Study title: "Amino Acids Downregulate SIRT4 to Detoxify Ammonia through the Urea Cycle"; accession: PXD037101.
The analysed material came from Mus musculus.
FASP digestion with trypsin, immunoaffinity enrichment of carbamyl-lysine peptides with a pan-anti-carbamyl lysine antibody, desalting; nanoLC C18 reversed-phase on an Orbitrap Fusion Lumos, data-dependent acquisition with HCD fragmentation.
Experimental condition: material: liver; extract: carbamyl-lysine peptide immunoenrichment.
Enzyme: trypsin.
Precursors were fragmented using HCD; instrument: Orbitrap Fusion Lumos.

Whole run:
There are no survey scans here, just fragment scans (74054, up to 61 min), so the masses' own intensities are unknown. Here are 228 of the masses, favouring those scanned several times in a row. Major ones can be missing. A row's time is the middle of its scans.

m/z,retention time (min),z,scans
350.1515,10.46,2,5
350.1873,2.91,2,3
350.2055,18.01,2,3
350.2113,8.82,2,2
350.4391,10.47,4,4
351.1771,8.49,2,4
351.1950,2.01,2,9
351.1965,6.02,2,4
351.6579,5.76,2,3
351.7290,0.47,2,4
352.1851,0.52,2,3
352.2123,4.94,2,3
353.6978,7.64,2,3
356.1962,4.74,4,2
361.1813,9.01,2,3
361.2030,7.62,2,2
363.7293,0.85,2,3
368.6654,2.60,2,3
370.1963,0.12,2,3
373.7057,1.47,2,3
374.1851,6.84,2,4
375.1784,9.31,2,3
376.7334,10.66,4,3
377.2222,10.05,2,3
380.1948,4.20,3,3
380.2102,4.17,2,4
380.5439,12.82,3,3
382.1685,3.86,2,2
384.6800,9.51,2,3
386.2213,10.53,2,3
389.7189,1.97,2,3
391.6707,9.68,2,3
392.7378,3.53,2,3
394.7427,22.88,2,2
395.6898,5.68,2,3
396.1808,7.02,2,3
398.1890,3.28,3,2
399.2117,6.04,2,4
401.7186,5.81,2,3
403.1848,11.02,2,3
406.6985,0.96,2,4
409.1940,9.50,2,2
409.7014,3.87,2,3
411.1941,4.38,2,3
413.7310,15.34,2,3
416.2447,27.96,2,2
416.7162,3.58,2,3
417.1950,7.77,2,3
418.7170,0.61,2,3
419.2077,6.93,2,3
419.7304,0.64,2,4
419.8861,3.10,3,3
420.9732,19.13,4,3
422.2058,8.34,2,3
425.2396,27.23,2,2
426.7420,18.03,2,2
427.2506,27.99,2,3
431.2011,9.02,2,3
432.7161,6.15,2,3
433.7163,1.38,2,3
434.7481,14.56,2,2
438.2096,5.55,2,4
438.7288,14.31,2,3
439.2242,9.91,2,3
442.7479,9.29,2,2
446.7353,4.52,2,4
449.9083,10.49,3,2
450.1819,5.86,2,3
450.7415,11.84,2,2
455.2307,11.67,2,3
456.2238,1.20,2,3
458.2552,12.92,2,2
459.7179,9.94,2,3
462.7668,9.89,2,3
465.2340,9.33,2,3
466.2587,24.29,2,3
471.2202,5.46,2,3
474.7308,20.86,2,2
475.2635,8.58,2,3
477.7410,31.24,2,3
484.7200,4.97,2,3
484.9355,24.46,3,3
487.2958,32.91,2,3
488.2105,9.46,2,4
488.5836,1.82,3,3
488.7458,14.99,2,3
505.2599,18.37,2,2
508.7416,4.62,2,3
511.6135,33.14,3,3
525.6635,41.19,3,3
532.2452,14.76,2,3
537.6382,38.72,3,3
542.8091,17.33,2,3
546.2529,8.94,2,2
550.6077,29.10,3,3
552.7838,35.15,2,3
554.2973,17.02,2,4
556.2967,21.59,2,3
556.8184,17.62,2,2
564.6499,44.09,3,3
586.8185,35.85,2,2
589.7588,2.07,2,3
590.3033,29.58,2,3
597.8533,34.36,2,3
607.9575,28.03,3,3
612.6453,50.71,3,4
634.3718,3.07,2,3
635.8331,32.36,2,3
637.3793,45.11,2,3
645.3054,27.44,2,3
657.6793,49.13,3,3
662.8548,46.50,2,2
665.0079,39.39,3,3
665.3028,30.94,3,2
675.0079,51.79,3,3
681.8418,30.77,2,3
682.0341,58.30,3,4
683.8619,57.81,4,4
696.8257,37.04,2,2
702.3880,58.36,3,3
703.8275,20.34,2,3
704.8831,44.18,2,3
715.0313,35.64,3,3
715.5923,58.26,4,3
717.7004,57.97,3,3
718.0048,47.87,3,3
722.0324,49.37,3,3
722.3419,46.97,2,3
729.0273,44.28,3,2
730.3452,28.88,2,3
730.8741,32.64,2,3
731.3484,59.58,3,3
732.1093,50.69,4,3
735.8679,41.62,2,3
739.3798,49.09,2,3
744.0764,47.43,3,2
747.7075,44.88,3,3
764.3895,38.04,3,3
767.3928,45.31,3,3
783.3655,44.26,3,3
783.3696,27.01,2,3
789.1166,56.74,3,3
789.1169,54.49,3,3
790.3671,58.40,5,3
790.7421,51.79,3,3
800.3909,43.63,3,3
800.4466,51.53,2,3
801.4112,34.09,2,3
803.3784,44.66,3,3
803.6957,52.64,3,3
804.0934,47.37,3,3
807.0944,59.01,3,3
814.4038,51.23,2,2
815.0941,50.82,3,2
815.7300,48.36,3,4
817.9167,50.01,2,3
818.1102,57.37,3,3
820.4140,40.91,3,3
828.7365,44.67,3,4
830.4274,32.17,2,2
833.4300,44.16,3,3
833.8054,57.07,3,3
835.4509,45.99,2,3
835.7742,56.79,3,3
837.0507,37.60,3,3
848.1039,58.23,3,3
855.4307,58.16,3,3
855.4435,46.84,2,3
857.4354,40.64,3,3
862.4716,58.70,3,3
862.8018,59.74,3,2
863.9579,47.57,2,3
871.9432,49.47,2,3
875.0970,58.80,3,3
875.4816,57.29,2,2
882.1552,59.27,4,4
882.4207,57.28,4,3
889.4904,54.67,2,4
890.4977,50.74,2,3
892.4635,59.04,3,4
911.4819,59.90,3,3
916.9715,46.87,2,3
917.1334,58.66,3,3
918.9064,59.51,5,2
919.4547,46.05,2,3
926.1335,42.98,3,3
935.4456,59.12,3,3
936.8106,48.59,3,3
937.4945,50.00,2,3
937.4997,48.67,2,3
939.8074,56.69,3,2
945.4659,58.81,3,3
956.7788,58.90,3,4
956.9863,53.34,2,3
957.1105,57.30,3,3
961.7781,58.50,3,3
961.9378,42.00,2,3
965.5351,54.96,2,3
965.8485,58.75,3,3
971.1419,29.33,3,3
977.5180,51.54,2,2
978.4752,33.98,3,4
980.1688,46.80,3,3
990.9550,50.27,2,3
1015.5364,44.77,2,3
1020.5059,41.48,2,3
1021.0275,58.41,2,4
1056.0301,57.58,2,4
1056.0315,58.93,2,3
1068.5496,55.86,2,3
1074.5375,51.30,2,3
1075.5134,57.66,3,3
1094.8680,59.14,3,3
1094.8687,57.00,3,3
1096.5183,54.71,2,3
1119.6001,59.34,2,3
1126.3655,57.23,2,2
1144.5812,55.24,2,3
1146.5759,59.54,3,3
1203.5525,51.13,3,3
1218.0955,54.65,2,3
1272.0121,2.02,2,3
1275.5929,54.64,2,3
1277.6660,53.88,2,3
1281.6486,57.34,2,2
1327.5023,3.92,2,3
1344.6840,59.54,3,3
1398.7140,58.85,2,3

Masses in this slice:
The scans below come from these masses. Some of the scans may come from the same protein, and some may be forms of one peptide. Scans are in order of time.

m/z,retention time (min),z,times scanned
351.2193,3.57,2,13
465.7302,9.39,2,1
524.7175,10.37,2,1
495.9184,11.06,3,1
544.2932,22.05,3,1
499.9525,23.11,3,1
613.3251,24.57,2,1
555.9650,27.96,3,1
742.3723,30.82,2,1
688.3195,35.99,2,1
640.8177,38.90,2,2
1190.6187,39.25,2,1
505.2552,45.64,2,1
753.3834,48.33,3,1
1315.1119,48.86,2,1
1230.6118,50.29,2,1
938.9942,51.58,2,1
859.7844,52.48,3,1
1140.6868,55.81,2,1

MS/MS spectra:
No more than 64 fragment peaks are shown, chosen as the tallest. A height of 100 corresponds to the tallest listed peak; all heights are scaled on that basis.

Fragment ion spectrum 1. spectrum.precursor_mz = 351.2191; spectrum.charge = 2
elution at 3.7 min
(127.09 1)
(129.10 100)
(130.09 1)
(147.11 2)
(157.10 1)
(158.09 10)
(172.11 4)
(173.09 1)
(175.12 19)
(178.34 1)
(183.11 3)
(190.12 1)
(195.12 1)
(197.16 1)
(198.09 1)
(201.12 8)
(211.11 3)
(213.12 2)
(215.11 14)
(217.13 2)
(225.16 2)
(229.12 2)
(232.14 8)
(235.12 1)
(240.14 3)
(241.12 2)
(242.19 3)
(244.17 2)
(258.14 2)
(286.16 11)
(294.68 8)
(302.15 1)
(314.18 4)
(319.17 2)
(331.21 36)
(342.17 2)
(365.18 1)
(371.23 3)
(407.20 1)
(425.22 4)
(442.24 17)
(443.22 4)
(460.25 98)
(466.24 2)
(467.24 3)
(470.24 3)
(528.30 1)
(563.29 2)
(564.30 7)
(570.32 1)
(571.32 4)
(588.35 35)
Ranking: not identified

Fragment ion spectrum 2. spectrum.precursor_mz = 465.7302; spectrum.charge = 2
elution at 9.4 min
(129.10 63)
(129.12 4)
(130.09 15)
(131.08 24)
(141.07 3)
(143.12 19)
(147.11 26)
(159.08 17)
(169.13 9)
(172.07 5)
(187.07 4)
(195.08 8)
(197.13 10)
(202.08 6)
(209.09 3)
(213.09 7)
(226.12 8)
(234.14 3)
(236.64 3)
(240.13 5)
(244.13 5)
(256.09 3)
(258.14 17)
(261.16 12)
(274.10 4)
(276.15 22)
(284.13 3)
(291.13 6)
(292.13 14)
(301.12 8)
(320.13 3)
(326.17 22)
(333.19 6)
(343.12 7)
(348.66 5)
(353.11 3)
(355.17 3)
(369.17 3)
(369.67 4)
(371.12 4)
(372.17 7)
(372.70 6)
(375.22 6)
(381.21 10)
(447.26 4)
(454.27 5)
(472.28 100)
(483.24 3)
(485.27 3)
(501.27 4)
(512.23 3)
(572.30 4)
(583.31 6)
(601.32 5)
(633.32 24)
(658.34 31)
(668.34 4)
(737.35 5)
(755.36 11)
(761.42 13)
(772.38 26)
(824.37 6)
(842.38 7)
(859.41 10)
Ranking:
1) ASNGEPVEK (99%)
From: Migration and invasion enhancer 1 (Mien1, Q9CQ86)
Peak labels: {"y1-H2O": 129.10, "y1-NH3": 130.09, "a2": 131.08, "b2-H2O": 141.07, "y1": 147.11, "b2": 159.08, "int PV-CO": 169.13, "int NG": 172.07, "int GE": 187.07, "int PV": 197.13, "int SN": 202.08, "y4^2": 236.64, "b3-NH3": 256.09, "y2-H2O": 258.14, "y2": 276.15, "int EPV": 326.17, "y3": 375.22, "y4-H2O": 454.27, "y4": 472.28, "y5-H2O": 583.31, "y5": 601.32, "y6": 658.34, "y7-NH3": 755.36, "y7": 772.38, "y8-NH3": 842.38, "y8": 859.41}
Probably mixed in: GLKGESVNK, 2+, precursor 466.26. Ions: y2 261.16, y4 447.26, b5 485.27, y6 633.32, y7 761.42

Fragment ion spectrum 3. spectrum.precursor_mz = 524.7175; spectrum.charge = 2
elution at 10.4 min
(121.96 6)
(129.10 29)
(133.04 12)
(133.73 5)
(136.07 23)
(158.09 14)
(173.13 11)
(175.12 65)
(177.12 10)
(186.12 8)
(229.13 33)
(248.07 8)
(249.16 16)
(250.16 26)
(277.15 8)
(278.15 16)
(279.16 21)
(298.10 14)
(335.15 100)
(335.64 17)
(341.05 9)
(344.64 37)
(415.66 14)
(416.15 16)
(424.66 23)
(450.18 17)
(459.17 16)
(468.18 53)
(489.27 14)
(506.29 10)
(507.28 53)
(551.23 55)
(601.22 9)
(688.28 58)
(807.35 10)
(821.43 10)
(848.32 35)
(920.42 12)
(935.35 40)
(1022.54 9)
Ranking:
1) ISC(cam)HTDC(cam)R (99%)
From: Protein eva-1 homolog A (Eva1a, Q91WM6)
Peak labels: {"Imm-C(cam)": 133.04, "y1-NH3": 158.09, "a2": 173.13, "y1": 175.12, "int SC(cam)": 248.07, "int C(cam)H": 298.10, "y2": 335.15, "y5-H2O^2": 335.64, "y5^2": 344.64, "y6-H2O^2": 415.66, "y6-NH3^2": 416.15, "y6^2": 424.66, "y3": 450.18, "y7-H2O^2": 459.17, "y7^2": 468.18, "y4": 551.23, "y5": 688.28, "y6": 848.32, "y7": 935.35}

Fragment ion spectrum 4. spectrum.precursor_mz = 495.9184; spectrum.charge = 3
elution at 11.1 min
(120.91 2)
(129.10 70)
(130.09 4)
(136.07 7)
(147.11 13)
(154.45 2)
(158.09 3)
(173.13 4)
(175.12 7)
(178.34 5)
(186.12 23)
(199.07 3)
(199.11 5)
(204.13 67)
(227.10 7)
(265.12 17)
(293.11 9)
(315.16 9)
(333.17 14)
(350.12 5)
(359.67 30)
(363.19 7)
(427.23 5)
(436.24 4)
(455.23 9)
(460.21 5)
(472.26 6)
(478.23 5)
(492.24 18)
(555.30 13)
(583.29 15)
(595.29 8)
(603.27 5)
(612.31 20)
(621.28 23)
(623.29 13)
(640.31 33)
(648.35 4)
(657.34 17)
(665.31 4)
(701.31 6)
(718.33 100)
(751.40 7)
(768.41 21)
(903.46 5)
Ranking:
1) RPGGSQGKPEETSR (99%)
From: Transmembrane protein 143 (Tmem143, Q8VD26)
Peak labels: {"y1-NH3": 158.09, "y1": 175.12, "int GK": 186.12, "y6^2": 359.67, "y3": 363.19, "b5": 455.23, "y4": 492.24, "a6": 555.30, "b6": 583.29, "y5-H2O": 603.27, "a7": 612.31, "y5": 621.28, "b7-NH3": 623.29, "b7": 640.31, "y13^2": 665.31, "y6-NH3": 701.31, "y6": 718.33, "b8": 768.41, "y8": 903.46}

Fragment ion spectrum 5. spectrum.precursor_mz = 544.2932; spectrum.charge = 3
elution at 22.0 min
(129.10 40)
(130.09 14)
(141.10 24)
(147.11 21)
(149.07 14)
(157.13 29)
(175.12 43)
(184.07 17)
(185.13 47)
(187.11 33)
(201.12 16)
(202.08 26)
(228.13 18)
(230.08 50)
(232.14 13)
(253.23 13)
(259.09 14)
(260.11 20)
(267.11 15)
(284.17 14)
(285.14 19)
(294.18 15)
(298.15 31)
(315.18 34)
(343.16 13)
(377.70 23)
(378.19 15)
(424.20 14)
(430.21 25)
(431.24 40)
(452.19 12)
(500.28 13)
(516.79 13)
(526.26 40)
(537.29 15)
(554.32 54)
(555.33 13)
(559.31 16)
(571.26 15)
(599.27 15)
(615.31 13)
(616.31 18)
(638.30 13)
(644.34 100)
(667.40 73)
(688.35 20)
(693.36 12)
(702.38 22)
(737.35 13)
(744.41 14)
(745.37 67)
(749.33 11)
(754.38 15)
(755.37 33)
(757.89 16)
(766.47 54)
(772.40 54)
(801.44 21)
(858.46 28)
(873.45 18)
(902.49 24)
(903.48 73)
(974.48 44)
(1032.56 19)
Ranking:
1) VQEEIEHVIGK(cam)HR (65%)
2) VQEEIEHVIGKH(cam)R (10%)
3) other (25%)
The peaks do not settle the modification site.
From: Cytochrome P450 2C37 (Cyp2c37, P56654) (or a close relative), if the peptide is right
Peak labels for the first candidate: {"y1": 175.12, "b2": 228.13, "b7-H2O^2": 424.20, "y8^2": 516.79, "y4-NH3": 537.29, "y4": 554.32, "y5": 667.40, "y11-H2O^2": 693.36, "y11^2": 702.38, "y12-NH3^2": 757.89, "y6": 766.47, "y8": 1032.56}

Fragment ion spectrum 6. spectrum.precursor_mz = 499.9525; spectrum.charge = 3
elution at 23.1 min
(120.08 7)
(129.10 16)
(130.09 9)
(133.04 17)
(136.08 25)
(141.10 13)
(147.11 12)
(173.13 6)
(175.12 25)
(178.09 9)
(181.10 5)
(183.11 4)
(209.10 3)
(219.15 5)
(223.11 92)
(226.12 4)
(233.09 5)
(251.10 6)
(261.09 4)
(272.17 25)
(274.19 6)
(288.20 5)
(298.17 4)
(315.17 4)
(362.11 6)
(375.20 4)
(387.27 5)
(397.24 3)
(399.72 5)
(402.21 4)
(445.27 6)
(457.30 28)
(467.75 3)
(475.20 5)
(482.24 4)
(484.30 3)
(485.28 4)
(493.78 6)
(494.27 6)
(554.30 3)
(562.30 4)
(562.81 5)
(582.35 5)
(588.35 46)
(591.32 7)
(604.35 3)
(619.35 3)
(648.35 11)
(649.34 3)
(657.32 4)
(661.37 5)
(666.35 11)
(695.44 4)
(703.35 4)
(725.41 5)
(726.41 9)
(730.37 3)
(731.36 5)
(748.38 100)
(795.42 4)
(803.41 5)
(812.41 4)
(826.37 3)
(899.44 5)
Ranking:
1) K(cam)PTVVLHGYEAVK (45%)
2) other (55%)
From: Cytochrome P450 2C37 (Cyp2c37, P56654) (or a close relative), if the peptide is right
Peak labels: {"y1-H2O": 129.10, "y1-NH3": 130.09, "Imm-Y": 136.08, "y1": 147.11, "y7^2": 402.21, "b8^2": 445.27, "prec-NH3^3": 494.27, "b5": 582.35, "b10^2": 591.32, "y6": 666.35, "b6": 695.44, "y7": 803.41}

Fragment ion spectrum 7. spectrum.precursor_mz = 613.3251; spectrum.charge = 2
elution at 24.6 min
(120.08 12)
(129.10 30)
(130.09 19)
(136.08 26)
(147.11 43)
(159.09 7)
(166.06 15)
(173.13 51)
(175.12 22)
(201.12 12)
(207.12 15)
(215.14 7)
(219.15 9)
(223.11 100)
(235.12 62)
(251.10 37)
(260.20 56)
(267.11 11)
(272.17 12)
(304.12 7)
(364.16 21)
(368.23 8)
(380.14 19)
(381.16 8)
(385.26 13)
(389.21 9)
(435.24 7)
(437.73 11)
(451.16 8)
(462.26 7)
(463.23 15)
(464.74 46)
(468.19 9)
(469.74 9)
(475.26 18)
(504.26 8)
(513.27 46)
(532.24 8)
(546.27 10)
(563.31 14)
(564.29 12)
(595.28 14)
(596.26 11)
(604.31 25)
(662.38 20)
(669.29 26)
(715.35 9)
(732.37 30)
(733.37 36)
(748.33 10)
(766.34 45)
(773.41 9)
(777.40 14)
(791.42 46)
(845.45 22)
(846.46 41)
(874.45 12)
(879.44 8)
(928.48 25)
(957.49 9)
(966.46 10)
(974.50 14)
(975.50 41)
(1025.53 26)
Ranking:
1) SLPHEVTSDIK (99%)
From: Cytochrome P450 2C37 (Cyp2c37, P56654)
Peak labels: {"y1-H2O": 129.10, "y1-NH3": 130.09, "y1": 147.11, "a2": 173.13, "b2": 201.12, "y2": 260.20, "int TSD": 304.12, "int PHE": 364.16, "b4": 435.24, "y4": 462.26, "int PHEV": 463.23, "y8^2": 464.74, "y9-H2O^2": 504.26, "y9^2": 513.27, "b5-H2O": 546.27, "y5": 563.31, "b5": 564.29, "y6": 662.38, "y7-H2O": 773.41, "y7": 791.42, "y8": 928.48, "b9": 966.46, "y9": 1025.53}

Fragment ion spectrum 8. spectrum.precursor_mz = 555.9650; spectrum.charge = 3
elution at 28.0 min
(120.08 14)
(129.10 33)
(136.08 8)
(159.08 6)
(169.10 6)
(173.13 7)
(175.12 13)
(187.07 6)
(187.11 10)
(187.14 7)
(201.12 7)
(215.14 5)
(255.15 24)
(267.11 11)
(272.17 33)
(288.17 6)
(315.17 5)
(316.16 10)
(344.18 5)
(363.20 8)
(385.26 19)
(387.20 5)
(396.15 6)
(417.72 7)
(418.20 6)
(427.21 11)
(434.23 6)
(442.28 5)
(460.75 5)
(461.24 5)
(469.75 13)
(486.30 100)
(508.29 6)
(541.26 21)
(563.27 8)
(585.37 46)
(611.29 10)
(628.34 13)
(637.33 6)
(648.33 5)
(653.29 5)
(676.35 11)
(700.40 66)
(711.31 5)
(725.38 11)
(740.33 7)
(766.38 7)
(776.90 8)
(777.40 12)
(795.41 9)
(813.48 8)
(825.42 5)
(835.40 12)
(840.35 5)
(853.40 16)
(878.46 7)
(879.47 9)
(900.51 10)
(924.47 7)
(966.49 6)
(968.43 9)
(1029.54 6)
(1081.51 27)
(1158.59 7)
Ranking:
1) IKEHEESLDVTIPR (99%)
From: Cytochrome P450 2C37 (Cyp2c37, P56654) (or a close relative)
Peak labels: {"int SL-CO": 173.13, "y1": 175.12, "int TI-CO": 187.14, "int SL": 201.12, "int TI": 215.14, "y2-NH3": 255.15, "int EH": 267.11, "y2": 272.17, "y3": 385.26, "int EHE": 396.15, "b7-H2O^2": 418.20, "b7^2": 427.21, "y4": 486.30, "b4": 508.29, "b9^2": 541.26, "y5": 585.37, "b5": 637.33, "y11^2": 648.33, "y6": 700.40, "b6": 766.38, "y13^2": 776.90, "y13^2 M+1": 777.40, "y7": 813.48, "b7-H2O": 835.40, "b7": 853.40, "y8": 900.51, "b8": 966.49, "y9": 1029.54, "b9": 1081.51, "y10": 1158.59}

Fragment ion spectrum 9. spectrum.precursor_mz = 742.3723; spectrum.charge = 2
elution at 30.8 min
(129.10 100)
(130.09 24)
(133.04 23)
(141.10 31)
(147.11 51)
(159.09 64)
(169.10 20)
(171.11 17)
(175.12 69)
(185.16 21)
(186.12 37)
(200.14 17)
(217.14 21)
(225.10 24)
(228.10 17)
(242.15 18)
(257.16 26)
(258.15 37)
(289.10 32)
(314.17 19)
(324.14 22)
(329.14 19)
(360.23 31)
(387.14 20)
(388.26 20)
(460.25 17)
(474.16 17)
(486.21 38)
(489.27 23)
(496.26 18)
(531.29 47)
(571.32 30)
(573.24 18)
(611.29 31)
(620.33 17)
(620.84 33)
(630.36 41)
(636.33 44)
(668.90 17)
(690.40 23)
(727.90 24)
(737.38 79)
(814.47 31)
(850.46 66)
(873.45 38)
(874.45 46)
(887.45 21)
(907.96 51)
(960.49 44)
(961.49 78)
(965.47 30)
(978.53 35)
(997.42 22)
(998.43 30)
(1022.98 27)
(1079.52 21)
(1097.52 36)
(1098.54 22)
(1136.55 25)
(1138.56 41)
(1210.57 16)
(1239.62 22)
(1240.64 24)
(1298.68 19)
Ranking:
1) VTWHSPC(cam)EVLQK (90%)
From: Malonyl-CoA decarboxylase, mitochondrial (Mlycd, Q99J39)
Peak labels: {"y1-H2O": 129.10, "y1-NH3": 130.09, "Imm-C(cam)": 133.04, "y1": 147.11, "Imm-W": 159.09, "y2-H2O": 257.16, "y2-NH3": 258.15, "y3": 388.26, "b5": 611.29, "y7": 873.45, "y8": 960.49, "b8": 997.42, "y9-H2O": 1079.52}

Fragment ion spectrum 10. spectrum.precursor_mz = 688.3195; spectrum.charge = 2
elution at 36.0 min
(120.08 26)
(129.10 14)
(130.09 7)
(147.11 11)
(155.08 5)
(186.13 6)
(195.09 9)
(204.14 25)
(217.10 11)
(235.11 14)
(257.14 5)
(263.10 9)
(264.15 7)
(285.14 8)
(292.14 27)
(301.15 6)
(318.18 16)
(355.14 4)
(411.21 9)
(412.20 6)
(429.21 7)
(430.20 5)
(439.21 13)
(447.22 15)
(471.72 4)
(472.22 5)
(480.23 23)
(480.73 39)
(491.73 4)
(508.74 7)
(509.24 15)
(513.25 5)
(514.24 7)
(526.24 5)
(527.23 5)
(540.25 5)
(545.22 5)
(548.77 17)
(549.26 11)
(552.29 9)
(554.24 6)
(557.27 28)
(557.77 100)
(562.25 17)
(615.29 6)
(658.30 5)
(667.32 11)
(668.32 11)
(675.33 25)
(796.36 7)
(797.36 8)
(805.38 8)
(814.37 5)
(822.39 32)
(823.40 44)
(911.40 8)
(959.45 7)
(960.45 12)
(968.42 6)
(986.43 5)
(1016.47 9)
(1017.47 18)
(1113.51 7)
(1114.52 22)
Ranking:
1) FDPGHFLDENGK (99%)
From: Cytochrome P450 2C37 (Cyp2c37, P56654) (or a close relative)
Peak labels: {"Imm-F": 120.08, "y1-H2O": 129.10, "y1-NH3": 130.09, "y1": 147.11, "int PG": 155.08, "y2-H2O": 186.13, "int GH": 195.09, "y2": 204.14, "a2": 235.11, "int HF-CO": 257.14, "b2": 263.10, "int HF": 285.14, "int PGH": 292.14, "y3-NH3": 301.15, "y3": 318.18, "y4-H2O": 429.21, "y4-NH3": 430.20, "int PGHF": 439.21, "y4": 447.22, "y8-NH3^2": 471.72, "y8^2": 480.23, "y9^2": 508.74, "int HFLD": 513.25, "a5": 526.24, "y5-NH3": 545.22, "y10-NH3^2": 548.77, "int PGHFL": 552.29, "b5": 554.24, "y10^2": 557.27, "y5": 562.25, "y6-NH3": 658.30, "int PGHFLD": 667.32, "y6": 675.33, "y7-NH3": 805.38, "y7": 822.39, "b8-H2O": 911.40, "y8": 959.45, "y9": 1016.47}

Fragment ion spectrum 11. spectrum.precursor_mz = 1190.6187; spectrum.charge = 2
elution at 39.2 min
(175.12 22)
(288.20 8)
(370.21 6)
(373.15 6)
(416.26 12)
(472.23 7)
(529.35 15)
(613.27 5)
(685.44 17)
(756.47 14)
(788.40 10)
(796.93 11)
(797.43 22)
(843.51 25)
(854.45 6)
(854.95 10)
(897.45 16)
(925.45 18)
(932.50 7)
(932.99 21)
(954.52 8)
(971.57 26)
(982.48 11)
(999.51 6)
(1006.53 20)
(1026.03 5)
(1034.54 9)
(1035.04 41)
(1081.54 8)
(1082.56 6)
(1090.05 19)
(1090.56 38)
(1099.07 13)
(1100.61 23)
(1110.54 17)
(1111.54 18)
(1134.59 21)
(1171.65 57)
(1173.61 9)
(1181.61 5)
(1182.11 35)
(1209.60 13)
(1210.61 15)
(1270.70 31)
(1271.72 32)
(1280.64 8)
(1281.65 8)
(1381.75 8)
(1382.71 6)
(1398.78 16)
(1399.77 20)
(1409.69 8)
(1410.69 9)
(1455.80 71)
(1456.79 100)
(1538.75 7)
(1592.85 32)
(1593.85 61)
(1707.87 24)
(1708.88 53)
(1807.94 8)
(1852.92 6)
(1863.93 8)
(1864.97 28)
Ranking:
1) LAQGFGVDHGQVAEQSAGVLQLR (99%)
From: Malonyl-CoA decarboxylase, mitochondrial (Mlycd, Q99J39)
Peak labels: {"y1": 175.12, "y2": 288.20, "b4": 370.21, "y3": 416.26, "y4": 529.35, "y6": 685.44, "y7": 756.47, "b8": 788.40, "y15^2": 796.93, "y8": 843.51, "y16^2": 854.45, "y16^2 M+1": 854.95, "b9": 925.45, "y18^2": 932.50, "y9": 971.57, "b10": 982.48, "y20-NH3^2": 1026.03, "y20^2": 1034.54, "y21-NH3^2": 1090.05, "y21-NH3^2 M+1": 1090.56, "y10": 1100.61, "b11": 1110.54, "b11 M+1": 1111.54, "y11": 1171.65, "prec-H2O^2": 1181.61, "prec-NH3^2": 1182.11, "b12": 1209.60, "b12 M+1": 1210.61, "y12": 1270.70, "y12 M+1": 1271.72, "b13": 1280.64, "b13 M+1": 1281.65, "y13-NH3": 1381.75, "y13": 1398.78, "y13 M+1": 1399.77, "b14": 1409.69, "b14 M+1": 1410.69, "y14": 1455.80, "y14 M+1": 1456.79, "y15": 1592.85, "y16": 1707.87}

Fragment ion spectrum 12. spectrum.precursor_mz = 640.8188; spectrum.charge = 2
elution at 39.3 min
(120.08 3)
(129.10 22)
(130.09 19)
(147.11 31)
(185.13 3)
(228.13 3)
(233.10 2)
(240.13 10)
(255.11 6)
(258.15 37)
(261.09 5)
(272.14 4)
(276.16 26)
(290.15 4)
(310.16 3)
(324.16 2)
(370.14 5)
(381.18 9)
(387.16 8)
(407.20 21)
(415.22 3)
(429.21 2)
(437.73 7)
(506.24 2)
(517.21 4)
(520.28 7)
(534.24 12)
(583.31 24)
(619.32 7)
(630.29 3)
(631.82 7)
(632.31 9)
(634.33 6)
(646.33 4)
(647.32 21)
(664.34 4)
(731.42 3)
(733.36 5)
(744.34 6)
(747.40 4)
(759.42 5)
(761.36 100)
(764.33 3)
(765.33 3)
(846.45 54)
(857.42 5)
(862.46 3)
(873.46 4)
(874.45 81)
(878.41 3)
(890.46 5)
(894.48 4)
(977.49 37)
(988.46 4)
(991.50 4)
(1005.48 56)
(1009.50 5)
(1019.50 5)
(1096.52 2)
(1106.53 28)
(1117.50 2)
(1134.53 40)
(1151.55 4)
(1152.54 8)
Ranking:
1) DRDFLNLMEK (99%)
From: Cytochrome P450 2C37 (Cyp2c37, P56654) (or a close relative)
Peak labels: {"Imm-F": 120.08, "y1-H2O": 129.10, "y1-NH3": 130.09, "y1": 147.11, "int LN": 228.13, "int ME-CO": 233.10, "b2-NH3": 255.11, "y2-H2O": 258.15, "int ME": 261.09, "b2": 272.14, "y2": 276.16, "b5^2": 324.16, "b3-NH3": 370.14, "b6^2": 381.18, "b3": 387.16, "y3": 407.20, "b7-NH3^2": 429.21, "b7^2": 437.73, "a4": 506.24, "b4-NH3": 517.21, "y4": 520.28, "b4": 534.24, "y9^2": 583.31, "a5": 619.32, "b5-NH3": 630.29, "prec-H2O^2": 631.82, "prec-NH3^2": 632.31, "y5": 634.33, "b5": 647.32, "a6": 733.36, "b6-NH3": 744.34, "y6": 747.40, "b6": 761.36, "a7": 846.45, "b7-NH3": 857.42, "b7": 874.45, "y7": 894.48, "a8": 977.49, "b8-NH3": 988.46, "y8-H2O": 991.50, "b8": 1005.48, "y8": 1009.50, "a9": 1106.53, "b9-NH3": 1117.50, "b9": 1134.53}

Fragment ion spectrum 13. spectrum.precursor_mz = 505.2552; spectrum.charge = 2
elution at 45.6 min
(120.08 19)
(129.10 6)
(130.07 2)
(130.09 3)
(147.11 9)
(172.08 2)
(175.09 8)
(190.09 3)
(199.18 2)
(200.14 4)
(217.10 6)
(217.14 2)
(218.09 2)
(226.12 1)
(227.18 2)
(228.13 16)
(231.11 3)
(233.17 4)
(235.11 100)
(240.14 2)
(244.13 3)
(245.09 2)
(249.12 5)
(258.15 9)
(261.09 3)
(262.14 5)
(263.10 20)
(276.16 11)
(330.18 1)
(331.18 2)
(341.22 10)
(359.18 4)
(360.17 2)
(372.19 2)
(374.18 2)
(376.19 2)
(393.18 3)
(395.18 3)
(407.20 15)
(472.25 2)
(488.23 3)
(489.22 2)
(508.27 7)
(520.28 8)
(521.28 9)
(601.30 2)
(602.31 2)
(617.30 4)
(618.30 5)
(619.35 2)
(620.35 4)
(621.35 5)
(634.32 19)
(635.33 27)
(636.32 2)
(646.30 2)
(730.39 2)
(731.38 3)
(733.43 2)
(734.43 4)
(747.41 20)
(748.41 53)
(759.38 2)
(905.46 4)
Against scan 12, the neutral mass is about 271.13 Da lighter. Recurring here: scan 12's y1, y2, y3, y4, y5 and y6. Moved by the same mass: that scan's b4 to 263.10 (b2 here), b5 to 376.19 (b3 here).
Ranking:
1) DFLNLMEK (99%)
From: Cytochrome P450 2C37 (Cyp2c37, P56654) (or a close relative)
Peak labels: {"Imm-F": 120.08, "y1-H2O": 129.10, "y1-NH3": 130.09, "y1": 147.11, "int LN-CO": 200.14, "int LN": 228.13, "a2": 235.11, "b2-H2O": 245.09, "y2-H2O": 258.15, "int ME": 261.09, "b2": 263.10, "y2": 276.16, "int LNL": 341.22, "int NLM": 359.18, "b3": 376.19, "y3": 407.20, "y4": 520.28, "y5-NH3": 617.30, "y5": 634.32, "y6": 747.41}

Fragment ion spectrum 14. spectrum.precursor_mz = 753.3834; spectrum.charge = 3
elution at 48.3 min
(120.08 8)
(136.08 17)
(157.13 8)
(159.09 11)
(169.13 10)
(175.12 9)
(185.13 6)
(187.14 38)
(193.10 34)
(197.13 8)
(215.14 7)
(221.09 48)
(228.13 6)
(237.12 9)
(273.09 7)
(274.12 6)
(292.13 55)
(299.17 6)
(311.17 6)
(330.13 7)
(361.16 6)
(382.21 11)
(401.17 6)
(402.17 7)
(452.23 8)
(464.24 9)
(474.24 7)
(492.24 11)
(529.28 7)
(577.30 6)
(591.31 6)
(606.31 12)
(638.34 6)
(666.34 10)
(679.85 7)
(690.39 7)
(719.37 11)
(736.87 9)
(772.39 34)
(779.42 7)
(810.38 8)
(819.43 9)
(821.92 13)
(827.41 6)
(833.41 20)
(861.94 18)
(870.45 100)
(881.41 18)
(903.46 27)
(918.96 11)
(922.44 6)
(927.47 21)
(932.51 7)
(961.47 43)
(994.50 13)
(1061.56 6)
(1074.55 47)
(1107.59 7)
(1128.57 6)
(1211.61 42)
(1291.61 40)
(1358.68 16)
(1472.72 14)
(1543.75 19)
Ranking:
1) GYALNPVANFHLQNGAVMWR (99%)
From: Malonyl-CoA decarboxylase, mitochondrial (Mlycd, Q99J39)
Peak labels: {"Imm-F": 120.08, "Imm-Y": 136.08, "int AL-CO": 157.13, "Imm-W": 159.09, "int PV-CO": 169.13, "y1": 175.12, "int AL": 185.13, "a2": 193.10, "int PV": 197.13, "b2": 221.09, "int LN": 228.13, "b3-H2O": 274.12, "b3": 292.13, "int ALN": 299.17, "int NPV": 311.17, "int NPVA": 382.21, "y3": 492.24, "int PVANF": 529.28, "y4": 591.31, "y10^2": 606.31, "int PVANFH": 666.34, "y11^2": 679.85, "y6": 719.37, "y12^2": 736.87, "y13^2": 772.39, "y14^2": 821.92, "y7": 833.41, "y15-NH3^2": 861.94, "y15^2": 870.45, "y16-NH3^2": 918.96, "y16^2": 927.47, "y8": 961.47, "y9": 1074.55, "y10": 1211.61, "y11": 1358.68, "y12": 1472.72, "y13": 1543.75}

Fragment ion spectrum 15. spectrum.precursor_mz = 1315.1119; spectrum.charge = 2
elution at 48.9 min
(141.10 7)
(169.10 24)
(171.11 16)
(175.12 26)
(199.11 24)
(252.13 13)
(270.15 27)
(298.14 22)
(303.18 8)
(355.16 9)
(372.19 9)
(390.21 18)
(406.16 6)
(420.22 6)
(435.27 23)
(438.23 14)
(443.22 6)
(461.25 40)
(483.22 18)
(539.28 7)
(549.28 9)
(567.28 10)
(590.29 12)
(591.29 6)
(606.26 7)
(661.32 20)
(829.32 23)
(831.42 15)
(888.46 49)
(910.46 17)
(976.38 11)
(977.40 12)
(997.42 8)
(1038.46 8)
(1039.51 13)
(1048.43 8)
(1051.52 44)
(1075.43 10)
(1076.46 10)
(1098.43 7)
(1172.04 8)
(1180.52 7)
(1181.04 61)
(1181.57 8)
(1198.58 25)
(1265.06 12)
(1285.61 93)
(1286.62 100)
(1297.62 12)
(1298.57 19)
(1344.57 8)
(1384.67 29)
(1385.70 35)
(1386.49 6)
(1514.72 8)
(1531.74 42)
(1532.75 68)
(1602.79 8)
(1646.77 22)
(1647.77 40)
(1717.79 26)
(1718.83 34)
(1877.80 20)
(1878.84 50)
Ranking:
1) TPAPAEGQC(cam)ADFVSFYGGLAEASQR (90%)
From: Malonyl-CoA decarboxylase, mitochondrial (Mlycd, Q99J39)
Peak labels: {"int PA-CO": 141.10, "int PA": 169.10, "a2": 171.11, "y1": 175.12, "b2": 199.11, "b3-H2O": 252.13, "b3": 270.15, "int PAE": 298.14, "y2": 303.18, "int PAEG": 355.16, "y3-H2O": 372.19, "y3": 390.21, "b5": 438.23, "y4": 461.25, "int PAEGQ": 483.22, "a6": 539.28, "b6-H2O": 549.28, "b6": 567.28, "y5": 590.29, "y6": 661.32, "y8": 831.42, "y9": 888.46, "y10": 1051.52, "y22-NH3^2": 1172.04, "y22^2": 1180.52, "y11-NH3": 1181.57, "y11": 1198.58, "y12": 1285.61, "y12 M+1": 1286.62, "b13": 1344.57, "y13": 1384.67, "y14-NH3": 1514.72, "y14": 1531.74, "y14 M+1": 1532.75, "y15": 1646.77, "y15 M+1": 1647.77, "y16": 1717.79}

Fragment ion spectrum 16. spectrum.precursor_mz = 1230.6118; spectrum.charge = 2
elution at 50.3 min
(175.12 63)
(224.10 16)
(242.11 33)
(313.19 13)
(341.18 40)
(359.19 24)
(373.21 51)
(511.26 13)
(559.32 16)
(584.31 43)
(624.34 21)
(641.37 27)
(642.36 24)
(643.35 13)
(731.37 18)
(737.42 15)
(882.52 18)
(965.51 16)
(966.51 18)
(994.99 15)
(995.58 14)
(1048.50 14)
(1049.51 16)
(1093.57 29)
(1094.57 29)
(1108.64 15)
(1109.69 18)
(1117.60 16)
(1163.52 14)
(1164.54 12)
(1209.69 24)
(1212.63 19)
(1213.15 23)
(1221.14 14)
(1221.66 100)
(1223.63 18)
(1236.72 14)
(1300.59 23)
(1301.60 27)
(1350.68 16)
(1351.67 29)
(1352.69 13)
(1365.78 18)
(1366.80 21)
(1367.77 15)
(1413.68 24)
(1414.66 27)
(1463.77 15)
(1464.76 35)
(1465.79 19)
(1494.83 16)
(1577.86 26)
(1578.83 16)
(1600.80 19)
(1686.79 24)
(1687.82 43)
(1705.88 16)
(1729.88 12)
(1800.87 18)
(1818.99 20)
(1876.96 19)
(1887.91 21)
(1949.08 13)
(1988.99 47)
Ranking:
1) GTTVITSLSSVLHDSTEFPNPEK selected as M+1 (90%)
From: Cytochrome P450 2C37 (Cyp2c37, P56654)
Peak labels: {"b3-H2O": 242.11, "b4-H2O": 341.18, "b4": 359.19, "y3": 373.21, "y5": 584.31, "y6": 731.37, "y9": 1048.50, "y9 M+1": 1049.51, "y10": 1163.52, "prec-H2O^2": 1221.14, "y11": 1300.59, "y11 M+1": 1301.60, "y12": 1413.68, "y15": 1686.79}

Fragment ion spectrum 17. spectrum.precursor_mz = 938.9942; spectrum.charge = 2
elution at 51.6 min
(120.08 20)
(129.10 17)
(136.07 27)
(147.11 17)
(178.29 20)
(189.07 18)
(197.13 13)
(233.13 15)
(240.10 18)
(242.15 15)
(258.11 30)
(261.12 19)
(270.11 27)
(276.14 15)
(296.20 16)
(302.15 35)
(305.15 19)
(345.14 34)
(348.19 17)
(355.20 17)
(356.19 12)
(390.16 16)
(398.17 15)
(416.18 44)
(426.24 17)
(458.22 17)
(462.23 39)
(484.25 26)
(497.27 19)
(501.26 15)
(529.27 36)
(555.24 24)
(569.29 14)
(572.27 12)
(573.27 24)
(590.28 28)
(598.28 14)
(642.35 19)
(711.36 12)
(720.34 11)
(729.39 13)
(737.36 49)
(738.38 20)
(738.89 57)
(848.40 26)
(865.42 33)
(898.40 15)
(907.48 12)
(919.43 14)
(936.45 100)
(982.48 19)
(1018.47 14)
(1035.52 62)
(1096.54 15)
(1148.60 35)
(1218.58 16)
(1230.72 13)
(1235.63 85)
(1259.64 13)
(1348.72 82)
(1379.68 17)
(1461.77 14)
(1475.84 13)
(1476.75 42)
Ranking:
1) ASEQILSLVAQFQNNSK (99%)
From: Malonyl-CoA decarboxylase, mitochondrial (Mlycd, Q99J39)
Peak labels: {"Imm-F": 120.08, "y1-H2O": 129.10, "y1": 147.11, "int EQ-H2O": 240.10, "int QI": 242.15, "int EQ": 258.11, "b3-H2O": 270.11, "int QF": 276.14, "int SEQ": 345.14, "y3": 348.19, "b4-H2O": 398.17, "b4": 416.18, "y4": 462.23, "a5": 501.26, "b5": 529.27, "y5-H2O": 572.27, "y5-NH3": 573.27, "y5": 590.28, "b6": 642.35, "b7-H2O": 711.36, "y6-NH3": 720.34, "b7": 729.39, "y6": 737.36, "y7-NH3": 848.40, "y7": 865.42, "y8-NH3": 919.43, "y8": 936.45, "y9": 1035.52, "y10": 1148.60, "y11": 1235.63, "y12": 1348.72}

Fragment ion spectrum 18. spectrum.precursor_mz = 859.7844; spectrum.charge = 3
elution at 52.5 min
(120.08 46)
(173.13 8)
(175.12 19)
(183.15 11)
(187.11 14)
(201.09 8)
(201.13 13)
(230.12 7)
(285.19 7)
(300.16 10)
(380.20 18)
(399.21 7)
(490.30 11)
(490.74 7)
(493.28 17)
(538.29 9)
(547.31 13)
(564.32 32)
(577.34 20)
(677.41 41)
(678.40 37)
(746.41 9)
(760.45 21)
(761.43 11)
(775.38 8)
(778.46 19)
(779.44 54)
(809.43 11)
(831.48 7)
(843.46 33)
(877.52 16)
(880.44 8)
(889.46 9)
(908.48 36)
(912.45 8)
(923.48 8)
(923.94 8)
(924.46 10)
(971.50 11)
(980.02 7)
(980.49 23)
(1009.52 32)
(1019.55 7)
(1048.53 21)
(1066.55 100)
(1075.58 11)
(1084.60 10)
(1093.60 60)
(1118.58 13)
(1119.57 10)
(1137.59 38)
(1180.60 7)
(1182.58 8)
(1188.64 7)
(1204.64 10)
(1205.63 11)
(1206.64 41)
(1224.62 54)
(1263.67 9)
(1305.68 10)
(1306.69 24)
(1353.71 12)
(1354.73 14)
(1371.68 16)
Ranking:
1) LEHLAITVTDLFSAGTETTSTTLR (99%)
From: Cytochrome P450 2C37 (Cyp2c37, P56654) (or a close relative)
Peak labels: {"Imm-F": 120.08, "int TV-CO": 173.13, "y1": 175.12, "int TV": 201.13, "int AGT": 230.12, "b3": 380.20, "y4": 490.30, "b4": 493.28, "b10-H2O^2": 538.29, "b10^2": 547.31, "b5": 564.32, "y5": 577.34, "b6": 677.41, "b7-H2O": 760.45, "y7-H2O": 761.43, "b7": 778.46, "y7": 779.44, "b8": 877.52, "y8": 908.48, "y9": 1009.52, "y10-H2O": 1048.53, "y10": 1066.55, "b10-H2O": 1075.58, "b10": 1093.60, "y11-H2O": 1119.57, "y11": 1137.59, "y12": 1224.62, "y13": 1371.68}

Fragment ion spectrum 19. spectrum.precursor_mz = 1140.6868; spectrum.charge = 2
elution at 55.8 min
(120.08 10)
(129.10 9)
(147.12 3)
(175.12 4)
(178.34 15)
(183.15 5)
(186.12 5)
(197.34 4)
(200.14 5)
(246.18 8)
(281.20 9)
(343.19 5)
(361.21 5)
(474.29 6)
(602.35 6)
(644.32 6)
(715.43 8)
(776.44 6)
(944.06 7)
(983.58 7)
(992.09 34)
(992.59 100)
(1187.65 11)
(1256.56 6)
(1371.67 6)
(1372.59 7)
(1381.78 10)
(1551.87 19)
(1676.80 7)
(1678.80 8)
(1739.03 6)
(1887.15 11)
Ranking:
1) GKLPPGPTPLPIIGNILQIDVK (90%)
From: Cytochrome P450 2C37 (Cyp2c37, P56654) (or a close relative)
Peak labels: {"y1-H2O": 129.10, "y1": 147.12, "b2": 186.12, "y2": 246.18, "b3-H2O": 281.20, "y3": 361.21, "y4": 474.29, "y5": 602.35, "y6": 715.43}

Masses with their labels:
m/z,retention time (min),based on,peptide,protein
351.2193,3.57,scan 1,unknown,-
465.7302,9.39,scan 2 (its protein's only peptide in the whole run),ASNGEPVEK,Mien1 (rests on one peptide)
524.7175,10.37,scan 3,ISC(cam)HTDC(cam)R,Eva1a
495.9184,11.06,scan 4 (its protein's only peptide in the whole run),RPGGSQGKPEETSR,Tmem143 (rests on one peptide)
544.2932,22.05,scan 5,VQEEIEHVIGK(cam)HR (uncertain),"Cyp2c37 (or a close relative), if the peptide is right"
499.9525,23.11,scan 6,K(cam)PTVVLHGYEAVK (only a guess),"Cyp2c37 (or a close relative), if the peptide is right"
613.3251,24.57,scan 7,SLPHEVTSDIK,Cyp2c37
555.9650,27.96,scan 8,IKEHEESLDVTIPR,Cyp2c37 (or a close relative)
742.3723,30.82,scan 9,VTWHSPC(cam)EVLQK,Mlycd
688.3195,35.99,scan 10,FDPGHFLDENGK,Cyp2c37 (or a close relative)
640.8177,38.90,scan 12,DRDFLNLMEK,Cyp2c37 (or a close relative)
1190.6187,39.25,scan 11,LAQGFGVDHGQVAEQSAGVLQLR,Mlycd
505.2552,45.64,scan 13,DFLNLMEK,Cyp2c37 (or a close relative)
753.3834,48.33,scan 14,GYALNPVANFHLQNGAVMWR,Mlycd
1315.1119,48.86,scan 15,TPAPAEGQC(cam)ADFVSFYGGLAEASQR,Mlycd
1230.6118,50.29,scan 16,GTTVITSLSSVLHDSTEFPNPEK selected as M+1,Cyp2c37
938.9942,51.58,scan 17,ASEQILSLVAQFQNNSK,Mlycd
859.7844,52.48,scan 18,LEHLAITVTDLFSAGTETTSTTLR,Cyp2c37 (or a close relative)
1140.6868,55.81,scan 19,GKLPPGPTPLPIIGNILQIDVK,Cyp2c37 (or a close relative)

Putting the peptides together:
- Scans 7, 8, 10, 12, 13, 16, 18 and 19: 8 peptides of Cytochrome P450 2C37 (Cyp2c37, P56654). These scans cover residues 27-48, 191-200, 248-261, 284-307, 365-375 and 384-418 of its 490 residues. 6 of the peptides could also come from a close relative. Scans 5 and 6 may belong here too.
- Scans 9, 11, 14, 15 and 17: 5 peptides of Malonyl-CoA decarboxylase, mitochondrial (Mlycd, Q99J39). These scans cover residues 59-83, 90-112, 199-210, 412-431 and 475-491 of its 492 residues.